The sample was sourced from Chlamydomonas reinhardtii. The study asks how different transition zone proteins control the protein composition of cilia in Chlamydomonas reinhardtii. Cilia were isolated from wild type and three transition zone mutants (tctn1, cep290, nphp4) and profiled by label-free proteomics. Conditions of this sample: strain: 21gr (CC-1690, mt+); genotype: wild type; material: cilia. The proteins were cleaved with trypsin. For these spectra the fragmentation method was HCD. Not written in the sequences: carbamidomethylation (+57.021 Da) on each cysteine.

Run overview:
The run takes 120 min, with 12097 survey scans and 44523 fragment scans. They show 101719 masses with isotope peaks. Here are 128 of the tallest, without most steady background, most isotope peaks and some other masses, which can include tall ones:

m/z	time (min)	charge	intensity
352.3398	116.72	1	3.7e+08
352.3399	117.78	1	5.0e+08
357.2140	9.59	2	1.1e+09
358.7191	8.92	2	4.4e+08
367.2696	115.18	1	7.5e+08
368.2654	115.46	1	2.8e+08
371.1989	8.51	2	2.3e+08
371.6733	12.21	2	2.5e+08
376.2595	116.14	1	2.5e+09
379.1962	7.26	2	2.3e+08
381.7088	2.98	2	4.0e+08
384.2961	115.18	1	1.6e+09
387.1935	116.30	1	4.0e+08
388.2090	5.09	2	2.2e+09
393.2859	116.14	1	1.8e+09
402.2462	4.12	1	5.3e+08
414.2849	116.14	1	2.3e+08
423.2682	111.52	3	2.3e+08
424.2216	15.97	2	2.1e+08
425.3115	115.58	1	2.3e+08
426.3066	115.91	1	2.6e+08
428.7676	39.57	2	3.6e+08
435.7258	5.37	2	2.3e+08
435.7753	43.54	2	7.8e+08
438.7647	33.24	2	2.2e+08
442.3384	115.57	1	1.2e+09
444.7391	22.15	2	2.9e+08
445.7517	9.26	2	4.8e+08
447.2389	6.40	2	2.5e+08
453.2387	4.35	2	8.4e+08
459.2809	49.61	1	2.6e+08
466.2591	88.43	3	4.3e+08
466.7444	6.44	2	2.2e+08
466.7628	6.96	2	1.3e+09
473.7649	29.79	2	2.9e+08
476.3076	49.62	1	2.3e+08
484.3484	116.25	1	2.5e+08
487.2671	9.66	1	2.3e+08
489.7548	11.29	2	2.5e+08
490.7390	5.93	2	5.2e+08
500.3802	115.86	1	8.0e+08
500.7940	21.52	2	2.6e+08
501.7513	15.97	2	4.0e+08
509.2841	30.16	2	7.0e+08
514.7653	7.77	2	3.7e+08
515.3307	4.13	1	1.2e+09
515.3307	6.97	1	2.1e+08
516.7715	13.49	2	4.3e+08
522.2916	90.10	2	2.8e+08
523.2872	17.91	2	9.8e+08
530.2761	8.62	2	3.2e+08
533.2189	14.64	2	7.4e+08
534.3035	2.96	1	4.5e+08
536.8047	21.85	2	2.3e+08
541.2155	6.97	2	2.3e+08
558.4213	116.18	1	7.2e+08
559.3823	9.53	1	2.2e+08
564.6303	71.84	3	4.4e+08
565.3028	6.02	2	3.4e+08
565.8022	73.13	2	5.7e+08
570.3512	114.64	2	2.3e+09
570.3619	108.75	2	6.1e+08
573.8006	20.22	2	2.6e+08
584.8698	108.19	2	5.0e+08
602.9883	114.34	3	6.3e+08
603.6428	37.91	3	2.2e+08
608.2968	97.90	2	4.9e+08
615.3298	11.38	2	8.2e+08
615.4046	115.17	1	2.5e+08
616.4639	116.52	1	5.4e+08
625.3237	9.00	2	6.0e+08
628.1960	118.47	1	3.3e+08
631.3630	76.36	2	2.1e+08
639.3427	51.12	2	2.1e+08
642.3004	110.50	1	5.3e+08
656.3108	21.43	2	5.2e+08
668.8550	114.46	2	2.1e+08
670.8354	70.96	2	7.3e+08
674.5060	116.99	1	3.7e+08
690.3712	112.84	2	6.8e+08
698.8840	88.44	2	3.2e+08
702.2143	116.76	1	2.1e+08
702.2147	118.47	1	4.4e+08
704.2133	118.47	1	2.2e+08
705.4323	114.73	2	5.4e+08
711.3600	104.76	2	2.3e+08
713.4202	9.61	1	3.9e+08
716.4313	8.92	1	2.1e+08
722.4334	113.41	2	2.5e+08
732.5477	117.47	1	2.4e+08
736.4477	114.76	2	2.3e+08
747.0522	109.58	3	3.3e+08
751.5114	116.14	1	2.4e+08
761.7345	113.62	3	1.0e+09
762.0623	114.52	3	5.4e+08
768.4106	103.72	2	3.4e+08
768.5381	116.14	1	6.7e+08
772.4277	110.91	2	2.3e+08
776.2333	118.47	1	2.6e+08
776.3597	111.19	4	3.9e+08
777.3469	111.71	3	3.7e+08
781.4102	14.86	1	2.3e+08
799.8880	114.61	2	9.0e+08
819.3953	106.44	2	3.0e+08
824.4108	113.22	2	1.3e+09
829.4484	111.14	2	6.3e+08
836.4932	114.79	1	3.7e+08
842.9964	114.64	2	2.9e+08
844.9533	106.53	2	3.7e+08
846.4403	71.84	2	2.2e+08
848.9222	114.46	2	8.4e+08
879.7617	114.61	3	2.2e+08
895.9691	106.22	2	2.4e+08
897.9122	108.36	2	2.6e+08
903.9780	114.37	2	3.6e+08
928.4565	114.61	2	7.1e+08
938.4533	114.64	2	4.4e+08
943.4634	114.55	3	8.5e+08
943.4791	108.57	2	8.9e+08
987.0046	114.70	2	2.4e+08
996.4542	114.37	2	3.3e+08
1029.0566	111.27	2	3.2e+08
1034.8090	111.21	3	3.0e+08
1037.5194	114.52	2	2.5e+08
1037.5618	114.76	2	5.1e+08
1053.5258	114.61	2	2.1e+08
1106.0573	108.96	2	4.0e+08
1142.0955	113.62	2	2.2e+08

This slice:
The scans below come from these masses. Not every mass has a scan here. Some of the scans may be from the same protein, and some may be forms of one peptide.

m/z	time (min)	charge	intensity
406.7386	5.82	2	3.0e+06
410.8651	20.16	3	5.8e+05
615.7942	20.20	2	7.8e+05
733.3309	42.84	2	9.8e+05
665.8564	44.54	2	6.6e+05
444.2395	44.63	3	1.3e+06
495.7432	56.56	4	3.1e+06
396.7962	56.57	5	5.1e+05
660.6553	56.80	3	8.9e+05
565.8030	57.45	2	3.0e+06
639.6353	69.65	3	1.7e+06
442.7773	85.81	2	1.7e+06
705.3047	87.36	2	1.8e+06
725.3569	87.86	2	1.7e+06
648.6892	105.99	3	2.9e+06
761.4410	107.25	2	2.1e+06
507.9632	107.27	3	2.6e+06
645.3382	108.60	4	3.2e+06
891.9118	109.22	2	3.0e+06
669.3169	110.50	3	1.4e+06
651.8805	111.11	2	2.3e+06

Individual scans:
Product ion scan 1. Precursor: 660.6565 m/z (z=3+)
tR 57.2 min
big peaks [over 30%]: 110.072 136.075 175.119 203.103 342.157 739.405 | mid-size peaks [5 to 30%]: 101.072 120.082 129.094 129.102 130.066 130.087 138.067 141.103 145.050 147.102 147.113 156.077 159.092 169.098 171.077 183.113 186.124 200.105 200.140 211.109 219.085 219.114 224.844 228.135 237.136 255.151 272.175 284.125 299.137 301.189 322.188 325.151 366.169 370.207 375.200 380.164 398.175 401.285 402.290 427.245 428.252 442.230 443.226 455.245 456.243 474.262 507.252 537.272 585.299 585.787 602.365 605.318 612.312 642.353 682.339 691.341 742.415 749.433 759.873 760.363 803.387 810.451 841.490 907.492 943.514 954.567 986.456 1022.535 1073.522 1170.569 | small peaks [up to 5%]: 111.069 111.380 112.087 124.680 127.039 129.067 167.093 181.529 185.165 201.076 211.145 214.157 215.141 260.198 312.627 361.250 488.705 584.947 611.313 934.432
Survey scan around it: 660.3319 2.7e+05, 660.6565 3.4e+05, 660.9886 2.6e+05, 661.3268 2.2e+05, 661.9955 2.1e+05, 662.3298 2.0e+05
Likeliest peptide: LNFSHGDHEGHFSVLQR (99%)
Peaks accounted for:
110.072,imm(H)
342.157,int. GHF
175.119,y1
228.135,b2
749.433,y6
803.387,y14++
602.365,y5
120.082,imm(F)
759.873,y13++
428.252,int. SVLQ
101.072,imm(Q)
943.514,y8
691.341,y12++
211.109,b2-NH3
200.140,a2
682.339,y12-H2O++
605.318,y10++
375.200,b3
584.947,y15+++
112.087,imm(R-NH3)

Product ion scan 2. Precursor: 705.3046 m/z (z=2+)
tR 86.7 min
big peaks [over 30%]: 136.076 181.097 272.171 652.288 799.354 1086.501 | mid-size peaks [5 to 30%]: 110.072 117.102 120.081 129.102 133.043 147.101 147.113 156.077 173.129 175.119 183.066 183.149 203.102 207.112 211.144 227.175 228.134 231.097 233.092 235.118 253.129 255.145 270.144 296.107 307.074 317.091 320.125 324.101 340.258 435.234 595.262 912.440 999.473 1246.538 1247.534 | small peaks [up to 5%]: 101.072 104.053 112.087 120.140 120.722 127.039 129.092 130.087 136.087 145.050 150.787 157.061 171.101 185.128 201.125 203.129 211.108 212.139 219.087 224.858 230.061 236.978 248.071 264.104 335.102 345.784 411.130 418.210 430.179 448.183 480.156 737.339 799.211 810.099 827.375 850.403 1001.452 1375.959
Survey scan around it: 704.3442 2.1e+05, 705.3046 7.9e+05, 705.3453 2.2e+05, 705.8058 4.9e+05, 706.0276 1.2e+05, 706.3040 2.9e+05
Likeliest peptide: YCSSLFGCYPR (99%)
Peaks accounted for:
136.076,imm(Y)
1086.501,y9
799.354,y6
272.171,y2
652.288,y5
324.101,b2
999.473,y8
175.119,y1
255.145,y2-NH3
912.440,y7
296.107,a2
120.081,imm(F)
133.043,imm(C(cam))
317.091,int. CSS-H2O
435.234,y3
173.129,int. SL-CO
1247.534,y10 isotope
1246.538,y10
595.262,y4
248.071,int. CS
335.102,int. CSS
112.087,imm(R-NH3)
418.210,y3-NH3
480.156,b4-H2O
201.125,int. SL
411.130,b3
230.061,int. CS-H2O
448.183,int. CSSL

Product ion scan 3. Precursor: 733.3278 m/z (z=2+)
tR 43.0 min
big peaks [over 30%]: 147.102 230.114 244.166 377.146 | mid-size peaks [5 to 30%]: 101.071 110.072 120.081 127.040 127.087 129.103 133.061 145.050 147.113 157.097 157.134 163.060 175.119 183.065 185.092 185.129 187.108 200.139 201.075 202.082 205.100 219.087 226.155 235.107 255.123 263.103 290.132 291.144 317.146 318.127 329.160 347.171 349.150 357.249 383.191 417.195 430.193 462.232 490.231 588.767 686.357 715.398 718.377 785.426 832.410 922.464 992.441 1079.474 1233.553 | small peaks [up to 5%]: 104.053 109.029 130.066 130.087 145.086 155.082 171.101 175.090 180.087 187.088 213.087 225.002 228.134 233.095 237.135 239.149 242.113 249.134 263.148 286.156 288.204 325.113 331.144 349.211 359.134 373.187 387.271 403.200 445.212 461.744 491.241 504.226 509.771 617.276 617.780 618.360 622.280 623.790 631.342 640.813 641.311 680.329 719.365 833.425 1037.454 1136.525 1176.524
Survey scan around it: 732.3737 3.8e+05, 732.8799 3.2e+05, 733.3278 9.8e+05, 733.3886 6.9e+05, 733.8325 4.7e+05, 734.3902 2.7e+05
Likeliest peptide: TMGPSCNSEDVLR (90%)
Peaks accounted for:
205.100,a2
175.119,y1
1233.553,y11
588.767,y10++
1079.474,y9
718.377,y6
992.441,y8
832.410,y7
387.271,y3
617.780,y11++ isotope
1176.524,y10
617.276,y11++
288.204,y2
233.095,b2
631.342,y5
104.053,imm(M)

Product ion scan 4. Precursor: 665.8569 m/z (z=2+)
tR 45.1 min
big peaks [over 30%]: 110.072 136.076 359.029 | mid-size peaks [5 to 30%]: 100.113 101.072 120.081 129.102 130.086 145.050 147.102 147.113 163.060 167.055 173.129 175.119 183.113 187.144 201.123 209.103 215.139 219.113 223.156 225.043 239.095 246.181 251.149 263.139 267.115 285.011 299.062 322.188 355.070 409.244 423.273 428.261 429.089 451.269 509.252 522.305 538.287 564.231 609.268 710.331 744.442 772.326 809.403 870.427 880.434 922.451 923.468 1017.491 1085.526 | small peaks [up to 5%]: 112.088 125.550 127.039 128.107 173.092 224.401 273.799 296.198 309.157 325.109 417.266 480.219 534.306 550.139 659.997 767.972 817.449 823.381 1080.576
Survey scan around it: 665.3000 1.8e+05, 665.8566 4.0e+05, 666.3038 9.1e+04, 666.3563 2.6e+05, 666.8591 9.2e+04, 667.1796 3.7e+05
Likeliest peptide: VTIHAVGDEYVK (99%)
Peaks accounted for:
110.072,imm(H)
136.076,imm(Y)
147.113,y1
509.252,y9++
130.086,y1-NH3
129.102,y1-H2O
880.434,y8
201.123,b2
809.403,y7
1017.491,y9
183.113,b2-H2O
522.305,b5
922.451,b9
246.181,y2
173.129,a2
409.244,y3
423.273,a4
710.331,y6
1085.526,b10
451.269,b4
322.188,int. IHA
538.287,y4
296.198,b3-H2O

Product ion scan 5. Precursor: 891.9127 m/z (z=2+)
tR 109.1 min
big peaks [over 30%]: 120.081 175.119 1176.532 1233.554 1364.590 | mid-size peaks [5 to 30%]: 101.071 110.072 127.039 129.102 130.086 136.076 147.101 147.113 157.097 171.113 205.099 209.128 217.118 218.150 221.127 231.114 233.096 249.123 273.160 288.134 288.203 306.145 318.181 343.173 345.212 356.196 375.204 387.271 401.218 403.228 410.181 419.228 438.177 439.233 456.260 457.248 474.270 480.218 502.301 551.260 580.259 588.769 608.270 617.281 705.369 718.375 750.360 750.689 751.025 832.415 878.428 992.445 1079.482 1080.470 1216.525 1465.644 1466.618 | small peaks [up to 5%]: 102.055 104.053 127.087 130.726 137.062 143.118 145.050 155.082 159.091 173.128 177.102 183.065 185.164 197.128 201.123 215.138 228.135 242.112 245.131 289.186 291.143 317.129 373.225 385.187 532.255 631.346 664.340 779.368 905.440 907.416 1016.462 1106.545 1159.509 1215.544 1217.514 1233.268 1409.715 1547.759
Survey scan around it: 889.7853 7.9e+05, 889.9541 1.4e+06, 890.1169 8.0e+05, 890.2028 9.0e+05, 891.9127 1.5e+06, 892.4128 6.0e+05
Relative to scan 3, this peptide measures about 317.17 Da heavier. The peaks in common include scan 3's y6, y7, y8, y9, y10, y10++, y11 and y11++.
Likeliest peptide: LGFTMGPSCNSEDVLR (99%)
Peaks accounted for:
1233.554,y11
120.081,imm(F)
1176.532,y10
175.119,y1
1364.590,y12
387.271,y3
306.145,int. GFT
588.769,y10++
401.218,b4-H2O
288.134,int. GFT-H2O
249.123,int. FT
992.445,y8
1079.482,y9
832.415,y7
617.281,y11++
718.375,y6
502.301,y4
171.113,b2
419.228,b4
221.127,int. FT-CO
288.203,y2
205.099,int. GF
231.114,int. FT-H2O
318.181,b3
1465.644,y13
233.096,int. TM
1216.525,y11-NH3
608.270,y11-H2O++
580.259,y10-NH3++
155.082,int. GP
242.112,int. GPS
177.102,int. GF-CO
631.346,y5
102.055,imm(E)
143.118,a2
532.255,b5-H2O
127.087,int. GP-CO
1159.509,y10-NH3
104.053,imm(M)
1215.544,y11-H2O

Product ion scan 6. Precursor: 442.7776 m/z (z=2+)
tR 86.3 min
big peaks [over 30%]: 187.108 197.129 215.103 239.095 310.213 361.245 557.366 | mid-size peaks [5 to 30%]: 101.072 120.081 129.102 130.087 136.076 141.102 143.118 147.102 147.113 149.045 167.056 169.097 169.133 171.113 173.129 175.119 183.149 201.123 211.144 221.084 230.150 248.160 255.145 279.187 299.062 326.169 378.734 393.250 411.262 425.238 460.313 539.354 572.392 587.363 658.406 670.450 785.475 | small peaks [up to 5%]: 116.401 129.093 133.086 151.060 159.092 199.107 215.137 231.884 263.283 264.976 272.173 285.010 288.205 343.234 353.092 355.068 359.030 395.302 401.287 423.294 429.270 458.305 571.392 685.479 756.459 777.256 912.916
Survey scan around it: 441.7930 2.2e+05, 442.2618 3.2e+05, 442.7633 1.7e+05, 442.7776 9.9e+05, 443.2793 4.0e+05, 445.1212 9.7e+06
Likeliest peptide: VDIPVLTK (99%)
Peaks accounted for:
557.366,y5
215.103,b2
197.129,int. PV
361.245,y3
310.213,int. IPV
187.108,a2
248.160,y2
169.133,int. PV-CO
670.450,y6
785.475,y7
147.113,y1
411.262,int. PVLT
129.102,y1-H2O
279.187,y5++
425.238,b4
539.354,y5-H2O
211.144,int. IP
183.149,int. IP-CO
460.313,y4
130.087,y1-NH3
326.169,int. DIP
230.150,y2-H2O
215.137,int. LT
343.234,y3-H2O
423.294,int. IPVL

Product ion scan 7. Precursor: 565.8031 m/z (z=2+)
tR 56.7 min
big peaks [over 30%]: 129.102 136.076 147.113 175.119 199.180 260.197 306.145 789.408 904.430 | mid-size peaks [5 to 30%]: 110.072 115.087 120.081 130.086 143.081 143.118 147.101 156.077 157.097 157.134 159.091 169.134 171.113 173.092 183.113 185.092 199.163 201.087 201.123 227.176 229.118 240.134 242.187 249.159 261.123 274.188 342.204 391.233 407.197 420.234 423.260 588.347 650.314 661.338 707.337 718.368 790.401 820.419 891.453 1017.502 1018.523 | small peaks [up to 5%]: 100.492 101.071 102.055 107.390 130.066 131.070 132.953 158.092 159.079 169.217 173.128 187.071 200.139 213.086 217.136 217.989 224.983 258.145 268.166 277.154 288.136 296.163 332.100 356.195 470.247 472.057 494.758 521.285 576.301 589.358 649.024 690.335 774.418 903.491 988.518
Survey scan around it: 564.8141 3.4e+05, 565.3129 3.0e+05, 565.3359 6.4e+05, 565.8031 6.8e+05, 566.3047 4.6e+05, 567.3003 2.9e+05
Likeliest peptide: LLDAGCNIVR (85%) or LLDAGCNVLR (5%)
Peaks accounted for (best match):
199.180,a2
904.430,y8
175.119,y1
789.408,y7
718.368,y6
227.176,b2
342.204,b3
1017.502,y9
274.188,y2
661.338,y5
158.092,y1-NH3

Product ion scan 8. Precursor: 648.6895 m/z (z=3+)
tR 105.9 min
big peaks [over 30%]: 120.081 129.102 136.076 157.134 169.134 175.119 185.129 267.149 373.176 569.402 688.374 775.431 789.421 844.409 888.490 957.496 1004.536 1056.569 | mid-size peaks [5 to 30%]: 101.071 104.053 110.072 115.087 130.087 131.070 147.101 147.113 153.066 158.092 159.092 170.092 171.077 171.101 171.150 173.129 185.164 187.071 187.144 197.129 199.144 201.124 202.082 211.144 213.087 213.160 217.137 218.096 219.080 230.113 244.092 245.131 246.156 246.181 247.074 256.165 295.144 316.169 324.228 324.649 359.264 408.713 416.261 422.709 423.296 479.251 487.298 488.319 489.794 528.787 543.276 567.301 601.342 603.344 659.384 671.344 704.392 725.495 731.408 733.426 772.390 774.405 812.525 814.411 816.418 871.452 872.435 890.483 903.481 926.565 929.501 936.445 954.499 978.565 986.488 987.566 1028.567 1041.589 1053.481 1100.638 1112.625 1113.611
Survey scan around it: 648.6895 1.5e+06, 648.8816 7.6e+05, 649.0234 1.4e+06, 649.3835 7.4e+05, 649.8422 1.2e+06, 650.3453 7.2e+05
Likeliest peptide: YRPCAPVLVVTSNAGLAR (99%)
Peaks accounted for:
789.421,y8
957.496,b8
888.490,y9
688.374,y7
844.409,b7
175.119,y1
1056.569,b9
373.176,b6++
136.076,imm(Y)
479.251,b8++
601.342,y6
416.261,y4
987.566,y10
929.501,a8
1028.567,a9
422.709,b7++
528.787,b9++
816.418,a7
487.298,y5
324.649,b5++
246.156,y2
1100.638,y11
671.344,y7-NH3
772.390,y8-NH3
158.092,y1-NH3
Likely also present: ALADNSGVPLLVK [z=2] - y1 147.113, b2 185.129, y2 246.181, b3 256.165, y3 359.264, y5 569.402, y7 725.495, y8 812.525, y9 926.565, y10 1041.589, y11 1112.625

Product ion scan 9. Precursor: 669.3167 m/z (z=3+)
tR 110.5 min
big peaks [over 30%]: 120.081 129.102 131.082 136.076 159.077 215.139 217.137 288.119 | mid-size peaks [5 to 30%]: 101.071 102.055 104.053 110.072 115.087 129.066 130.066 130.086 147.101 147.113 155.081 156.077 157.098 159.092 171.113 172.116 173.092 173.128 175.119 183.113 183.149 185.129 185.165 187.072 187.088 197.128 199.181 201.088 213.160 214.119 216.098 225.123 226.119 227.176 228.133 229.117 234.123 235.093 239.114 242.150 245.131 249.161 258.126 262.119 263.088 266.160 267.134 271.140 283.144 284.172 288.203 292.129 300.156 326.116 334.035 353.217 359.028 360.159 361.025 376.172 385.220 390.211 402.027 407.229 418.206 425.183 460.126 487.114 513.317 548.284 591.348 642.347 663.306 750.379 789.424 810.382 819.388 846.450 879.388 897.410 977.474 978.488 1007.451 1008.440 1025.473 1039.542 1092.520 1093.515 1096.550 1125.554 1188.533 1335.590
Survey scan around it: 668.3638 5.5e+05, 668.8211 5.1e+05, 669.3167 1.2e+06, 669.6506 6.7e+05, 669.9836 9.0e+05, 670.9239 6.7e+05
Likeliest peptide: SAEIGVNFYQSFDYTHK (99%)
Peaks accounted for:
131.082,a2
159.077,b2
136.076,imm(Y)
120.081,imm(F)
129.102,y1-H2O
288.119,b3
110.072,imm(H)
271.140,int. GVN
897.410,y7
102.055,imm(E)
1188.533,y9
284.172,y2
1008.440,y8-NH3
1025.473,y8
147.113,y1
548.284,y4
385.220,y3
101.071,imm(Q)
810.382,y6
266.160,y2-H2O
300.156,int. EIG
418.206,int. GVNF
130.086,y1-NH3
425.183,int. NFY
663.306,y5
1007.451,y8-H2O
1335.590,y10

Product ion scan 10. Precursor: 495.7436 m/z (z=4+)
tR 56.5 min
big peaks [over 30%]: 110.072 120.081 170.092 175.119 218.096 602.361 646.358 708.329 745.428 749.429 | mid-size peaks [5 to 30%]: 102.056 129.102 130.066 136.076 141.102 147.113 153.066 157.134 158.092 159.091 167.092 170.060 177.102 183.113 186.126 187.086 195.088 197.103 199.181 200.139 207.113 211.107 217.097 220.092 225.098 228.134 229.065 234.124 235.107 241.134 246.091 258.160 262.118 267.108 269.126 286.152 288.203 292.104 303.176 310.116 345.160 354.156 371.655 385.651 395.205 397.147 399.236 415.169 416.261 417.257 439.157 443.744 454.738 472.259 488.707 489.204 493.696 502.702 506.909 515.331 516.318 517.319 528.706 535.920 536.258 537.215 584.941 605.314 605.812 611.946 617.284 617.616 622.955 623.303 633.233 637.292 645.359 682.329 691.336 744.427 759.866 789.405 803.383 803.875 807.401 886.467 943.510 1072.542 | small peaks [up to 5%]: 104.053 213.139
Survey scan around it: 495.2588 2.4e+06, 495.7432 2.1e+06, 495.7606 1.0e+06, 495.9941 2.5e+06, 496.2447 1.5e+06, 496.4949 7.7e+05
Same neutral mass as scan 1, at another charge. The peaks in common include that scan's y5, y6, y8, y10++, y12++, y13++, y14++ and y15+++.
Likeliest peptide: LNFSHGDHEGHFSVLQR (99%)
Peaks accounted for:
120.081,imm(F)
110.072,imm(H)
602.361,y5
749.429,y6
175.119,y1
234.124,int. NF-CO
506.909,y13+++
416.261,y3
691.336,y12++
195.088,int. HG
228.134,b2
211.107,b2-NH3
515.331,y4
225.098,int. SH
310.116,int. HGD
943.510,y8
167.092,int. HG-CO
207.113,int. FS-CO
286.152,y2-NH3
443.744,y7++
759.866,y13++
605.812,y10++ isotope
605.314,y10++
536.258,y14+++ isotope
303.176,y2
217.097,int. FS-H2O
535.920,y14+++
803.383,y14++
472.259,y8++
200.139,a2
262.118,int. NF
682.329,y12-H2O++
489.204,b13+++
235.107,int. FS
102.056,imm(E)
622.955,y16+++
397.147,int. SHGD
1072.542,y9
439.157,int. GDHE
584.941,y15+++
267.108,int. HE
158.092,y1-NH3
399.236,y3-NH3
197.103,int. SH-CO

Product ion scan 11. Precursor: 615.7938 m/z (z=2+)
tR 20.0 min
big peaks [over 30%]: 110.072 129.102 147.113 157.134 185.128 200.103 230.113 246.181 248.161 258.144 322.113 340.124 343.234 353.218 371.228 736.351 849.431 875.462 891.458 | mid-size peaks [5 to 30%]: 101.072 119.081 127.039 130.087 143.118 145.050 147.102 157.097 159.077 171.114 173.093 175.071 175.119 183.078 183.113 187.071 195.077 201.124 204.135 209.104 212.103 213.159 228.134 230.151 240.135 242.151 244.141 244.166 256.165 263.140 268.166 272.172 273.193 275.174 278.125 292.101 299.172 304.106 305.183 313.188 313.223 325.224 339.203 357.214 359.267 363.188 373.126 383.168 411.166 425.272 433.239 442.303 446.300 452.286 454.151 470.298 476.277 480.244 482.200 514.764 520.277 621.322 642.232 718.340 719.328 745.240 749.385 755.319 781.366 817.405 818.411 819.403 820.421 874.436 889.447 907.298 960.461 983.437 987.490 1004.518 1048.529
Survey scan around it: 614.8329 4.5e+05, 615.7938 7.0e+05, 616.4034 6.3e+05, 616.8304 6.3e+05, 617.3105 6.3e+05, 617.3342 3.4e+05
Likeliest peptide: DSHAACLLDTK (99%)
Peaks accounted for:
110.072,imm(H)
248.161,y2
129.102,y1-H2O
147.113,y1
340.124,b3
891.458,y8
322.113,b3-H2O
130.087,y1-NH3
411.166,b4
363.188,y3
820.421,y7
642.232,b6
230.151,y2-H2O
482.200,b5
514.764,y9++
749.385,y6
983.437,b9
874.436,y8-NH3
755.319,b7
383.168,a4
476.277,y4
175.071,a2
Likely also present: VGALAPSEASAGAK [z=2] - b2 157.097, b3 228.134, y3 275.174, y5 433.239, y9 817.405

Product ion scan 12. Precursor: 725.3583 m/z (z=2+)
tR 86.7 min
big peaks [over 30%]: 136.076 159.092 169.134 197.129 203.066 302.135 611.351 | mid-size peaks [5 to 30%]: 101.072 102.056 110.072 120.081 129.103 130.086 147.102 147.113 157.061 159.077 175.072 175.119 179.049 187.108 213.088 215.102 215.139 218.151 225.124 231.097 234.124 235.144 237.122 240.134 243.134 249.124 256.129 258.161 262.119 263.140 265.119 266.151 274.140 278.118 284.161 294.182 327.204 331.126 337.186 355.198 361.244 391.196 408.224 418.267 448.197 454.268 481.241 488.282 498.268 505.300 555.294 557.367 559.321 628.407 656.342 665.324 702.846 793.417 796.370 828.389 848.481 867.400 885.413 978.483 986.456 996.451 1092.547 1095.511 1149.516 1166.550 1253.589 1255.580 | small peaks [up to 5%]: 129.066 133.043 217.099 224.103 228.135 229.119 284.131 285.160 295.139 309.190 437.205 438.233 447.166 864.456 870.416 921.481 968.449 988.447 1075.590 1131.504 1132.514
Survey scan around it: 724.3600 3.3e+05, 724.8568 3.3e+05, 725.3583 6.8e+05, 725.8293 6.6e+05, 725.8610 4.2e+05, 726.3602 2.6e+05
Likeliest peptide: PVSAVEAMCSSLAK (99%)
Peaks accounted for:
169.134,a2
197.129,b2
1253.589,y12
355.198,b4
147.113,y1
284.161,b3
129.103,y1-H2O
996.451,y9
867.400,y8
337.186,b4-H2O
102.056,imm(E)
796.370,y7
130.086,y1-NH3
1095.511,y10
665.324,y6
218.151,y2
266.151,b3-H2O
327.204,a4
1166.550,y11
505.300,y5
418.267,y4
454.268,b5
133.043,imm(C(cam))

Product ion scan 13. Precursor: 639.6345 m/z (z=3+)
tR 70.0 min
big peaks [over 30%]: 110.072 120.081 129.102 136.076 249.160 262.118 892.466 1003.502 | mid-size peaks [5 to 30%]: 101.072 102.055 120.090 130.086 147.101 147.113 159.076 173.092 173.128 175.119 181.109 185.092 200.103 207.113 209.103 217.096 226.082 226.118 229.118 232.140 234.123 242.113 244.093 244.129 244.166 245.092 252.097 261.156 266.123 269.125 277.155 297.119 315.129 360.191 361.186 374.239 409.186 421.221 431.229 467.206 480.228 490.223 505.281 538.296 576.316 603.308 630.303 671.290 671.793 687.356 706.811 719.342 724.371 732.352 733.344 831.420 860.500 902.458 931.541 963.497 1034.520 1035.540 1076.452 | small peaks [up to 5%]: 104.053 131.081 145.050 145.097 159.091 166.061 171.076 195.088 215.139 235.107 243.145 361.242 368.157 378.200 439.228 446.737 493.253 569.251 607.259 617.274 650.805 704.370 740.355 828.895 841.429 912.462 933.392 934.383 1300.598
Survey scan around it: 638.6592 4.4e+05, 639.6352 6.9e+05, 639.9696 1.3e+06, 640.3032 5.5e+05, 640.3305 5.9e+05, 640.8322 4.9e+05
Likeliest peptide: FNFAHGEMAAHQAMLNK (99%)
Peaks accounted for:
120.081,imm(F)
110.072,imm(H)
129.102,y1-H2O
262.118,b2
147.113,y1
130.086,y1-NH3
261.156,y2
706.811,b13++
244.129,y2-NH3
409.186,b3
671.793,b12++ isotope
576.316,y5
1076.452,b10
671.290,b12++
245.092,b2-NH3
719.342,y13++
234.123,a2
102.055,imm(E)
480.228,b4
374.239,y3
101.072,imm(Q)
505.281,y4
687.356,y6-NH3
421.221,y7++
266.123,int. AHG
704.370,y6
104.053,imm(M)
607.259,b11++
1300.598,y12
617.274,b5
841.429,y7
243.145,y2-H2O
934.383,b8
131.081,y2++
912.462,y8
650.805,y12++

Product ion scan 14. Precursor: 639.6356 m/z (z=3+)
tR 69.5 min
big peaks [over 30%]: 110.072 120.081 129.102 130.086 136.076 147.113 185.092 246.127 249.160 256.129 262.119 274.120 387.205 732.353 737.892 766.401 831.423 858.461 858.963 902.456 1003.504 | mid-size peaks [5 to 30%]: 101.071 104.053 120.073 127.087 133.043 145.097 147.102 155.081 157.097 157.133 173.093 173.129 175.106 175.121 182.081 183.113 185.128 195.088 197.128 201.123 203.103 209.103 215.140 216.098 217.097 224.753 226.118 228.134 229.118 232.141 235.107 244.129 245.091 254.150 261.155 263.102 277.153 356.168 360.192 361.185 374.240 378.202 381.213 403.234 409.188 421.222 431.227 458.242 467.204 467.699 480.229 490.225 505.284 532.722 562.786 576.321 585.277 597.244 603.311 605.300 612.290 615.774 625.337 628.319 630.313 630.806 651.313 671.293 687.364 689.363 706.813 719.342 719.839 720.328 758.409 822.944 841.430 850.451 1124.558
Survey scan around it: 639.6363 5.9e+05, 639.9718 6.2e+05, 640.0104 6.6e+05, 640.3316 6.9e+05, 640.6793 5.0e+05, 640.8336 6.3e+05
Same precursor as scan 13. The peaks in common include scan 13's y1, y2, y3, y4, y5, y7, y7++ and y13++.
Likeliest peptide: FNFAHGEMAAHQAMLNK (99%)
Peaks accounted for:
120.081,imm(F)
110.072,imm(H)
274.120,int. MAA
129.102,y1-H2O
262.119,b2
130.086,y1-NH3
147.113,y1
706.813,b13++
261.155,y2
409.188,b3
101.071,imm(Q)
719.839,y13++ isotope
104.053,imm(M)
671.293,b12++
719.342,y13++
244.129,y2-NH3
245.091,b2-NH3
374.240,y3
421.222,y7++
467.699,b8++
841.430,y7
505.284,y4
576.321,y5
480.229,b4

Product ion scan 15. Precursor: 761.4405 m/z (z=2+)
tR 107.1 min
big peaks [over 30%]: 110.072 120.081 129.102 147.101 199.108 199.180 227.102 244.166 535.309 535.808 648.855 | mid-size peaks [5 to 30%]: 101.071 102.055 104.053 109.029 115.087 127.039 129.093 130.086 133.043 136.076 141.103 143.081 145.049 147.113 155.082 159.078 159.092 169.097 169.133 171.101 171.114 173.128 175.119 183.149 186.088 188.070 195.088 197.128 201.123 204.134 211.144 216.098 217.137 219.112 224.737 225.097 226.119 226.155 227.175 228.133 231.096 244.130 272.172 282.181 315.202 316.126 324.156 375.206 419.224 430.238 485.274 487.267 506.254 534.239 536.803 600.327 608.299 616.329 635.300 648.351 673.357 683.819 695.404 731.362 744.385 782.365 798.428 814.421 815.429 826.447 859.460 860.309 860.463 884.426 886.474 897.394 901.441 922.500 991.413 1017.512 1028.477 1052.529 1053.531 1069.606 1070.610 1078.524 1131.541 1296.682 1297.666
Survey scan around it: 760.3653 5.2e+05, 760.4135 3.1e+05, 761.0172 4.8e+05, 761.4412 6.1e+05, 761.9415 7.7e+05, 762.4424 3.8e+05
Likeliest peptide: LLPEPIKDVAAMPK (99%)
Peaks accounted for:
244.166,y2
199.180,a2
535.808,y10++ isotope
129.102,y1-H2O
535.309,y10++
147.113,y1
1070.610,y10 isotope
1069.606,y10
226.155,y2-H2O
227.175,b2
102.055,imm(E)
648.351,y12++
104.053,imm(M)
130.086,y1-NH3
375.206,y3
430.238,y8++
324.156,int. PEP

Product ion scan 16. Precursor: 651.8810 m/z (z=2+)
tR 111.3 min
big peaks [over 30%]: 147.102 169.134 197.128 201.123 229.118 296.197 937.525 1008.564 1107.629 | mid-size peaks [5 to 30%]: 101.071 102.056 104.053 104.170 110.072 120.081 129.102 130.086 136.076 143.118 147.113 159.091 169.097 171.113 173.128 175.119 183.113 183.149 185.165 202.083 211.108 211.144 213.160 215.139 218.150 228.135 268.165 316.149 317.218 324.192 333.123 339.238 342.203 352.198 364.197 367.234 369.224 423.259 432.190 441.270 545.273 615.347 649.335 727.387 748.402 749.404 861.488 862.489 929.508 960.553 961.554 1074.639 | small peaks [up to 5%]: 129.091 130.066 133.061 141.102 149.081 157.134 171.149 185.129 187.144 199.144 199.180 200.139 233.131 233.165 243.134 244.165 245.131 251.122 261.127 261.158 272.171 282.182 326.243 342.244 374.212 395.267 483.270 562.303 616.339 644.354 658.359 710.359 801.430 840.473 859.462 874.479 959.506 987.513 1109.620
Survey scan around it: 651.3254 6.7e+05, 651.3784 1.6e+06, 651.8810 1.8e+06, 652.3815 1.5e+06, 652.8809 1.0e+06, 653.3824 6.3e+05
Likeliest peptide: EVIVLVSNMVAK via the M+1 peak (99%)
Peaks accounted for:
201.123,a2
229.118,b2
342.203,b3
862.489,y8 isotope
749.404,y7 isotope
861.488,y8
748.402,y7
649.335,y6
961.554,y9 isotope
324.192,b3-H2O
333.123,int. SNM
211.108,b2-H2O
218.150,y2
147.113,y1
129.102,y1-H2O
104.053,imm(M)
432.190,int. VSNM
130.086,y1-NH3
317.218,y3
960.553,y9
441.270,b4
423.259,b4-H2O
102.056,a1
545.273,y5-NH3
326.243,int. IVL
200.139,y2-H2O
562.303,y5

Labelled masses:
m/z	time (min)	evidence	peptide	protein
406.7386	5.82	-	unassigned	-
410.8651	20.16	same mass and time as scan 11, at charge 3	DSHAACLLDTK	Pyruvate kinase (A0A2K3DST4)
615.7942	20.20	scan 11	DSHAACLLDTK	Pyruvate kinase (A0A2K3DST4)
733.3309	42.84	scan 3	TMGPSCNSEDVLR	Pyruvate kinase (A0A2K3DST4)
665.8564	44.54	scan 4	VTIHAVGDEYVK	Pyruvate kinase (A0A2K3DST4)
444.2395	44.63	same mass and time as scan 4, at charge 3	VTIHAVGDEYVK	Pyruvate kinase (A0A2K3DST4)
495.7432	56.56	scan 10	LNFSHGDHEGHFSVLQR	Pyruvate kinase (A0A2K3DST4)
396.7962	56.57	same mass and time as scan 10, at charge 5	LNFSHGDHEGHFSVLQR	Pyruvate kinase (A0A2K3DST4)
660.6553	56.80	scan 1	LNFSHGDHEGHFSVLQR	Pyruvate kinase (A0A2K3DST4)
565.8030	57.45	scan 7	LLDAGCNIVR	Pyruvate kinase (A0A2K3DST4)
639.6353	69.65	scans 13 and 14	FNFAHGEMAAHQAMLNK	Pyruvate kinase (A0A2K3DST4)
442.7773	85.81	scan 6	VDIPVLTK	Pyruvate kinase (A0A2K3DST4)
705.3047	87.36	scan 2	YCSSLFGCYPR	Pyruvate kinase (A0A2K3DST4)
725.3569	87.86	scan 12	PVSAVEAMCSSLAK	Pyruvate kinase (A0A2K3DST4)
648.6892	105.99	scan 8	YRPCAPVLVVTSNAGLAR	Pyruvate kinase (A0A2K3DST4)
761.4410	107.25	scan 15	LLPEPIKDVAAMPK	Pyruvate kinase (A0A2K3DST4)
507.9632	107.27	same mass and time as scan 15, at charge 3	LLPEPIKDVAAMPK	Pyruvate kinase (A0A2K3DST4)
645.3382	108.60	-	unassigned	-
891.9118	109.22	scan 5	LGFTMGPSCNSEDVLR	Pyruvate kinase (A0A2K3DST4)
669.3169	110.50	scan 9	SAEIGVNFYQSFDYTHK	Pyruvate kinase (A0A2K3DST4)
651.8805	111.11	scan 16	EVIVLVSNMVAK via the M+1 peak	Pyruvate kinase (A0A2K3DST4)

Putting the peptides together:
- Scans 1, 2, 3, 4, 5, 6, 7, 8, 9, 10, 11, 12, 13, 14, 15 and 16: 14 peptides of Pyruvate kinase (CHLRE_05g234700v5, A0A2K3DST4). These scans cover residues 1286-1312, 1321-1331, 1354-1365, 1439-1446, 1609-1625, 1630-1643, 1669-1711, 1731-1742, 1814-1829 and 1841-1857 of its 2306 residues.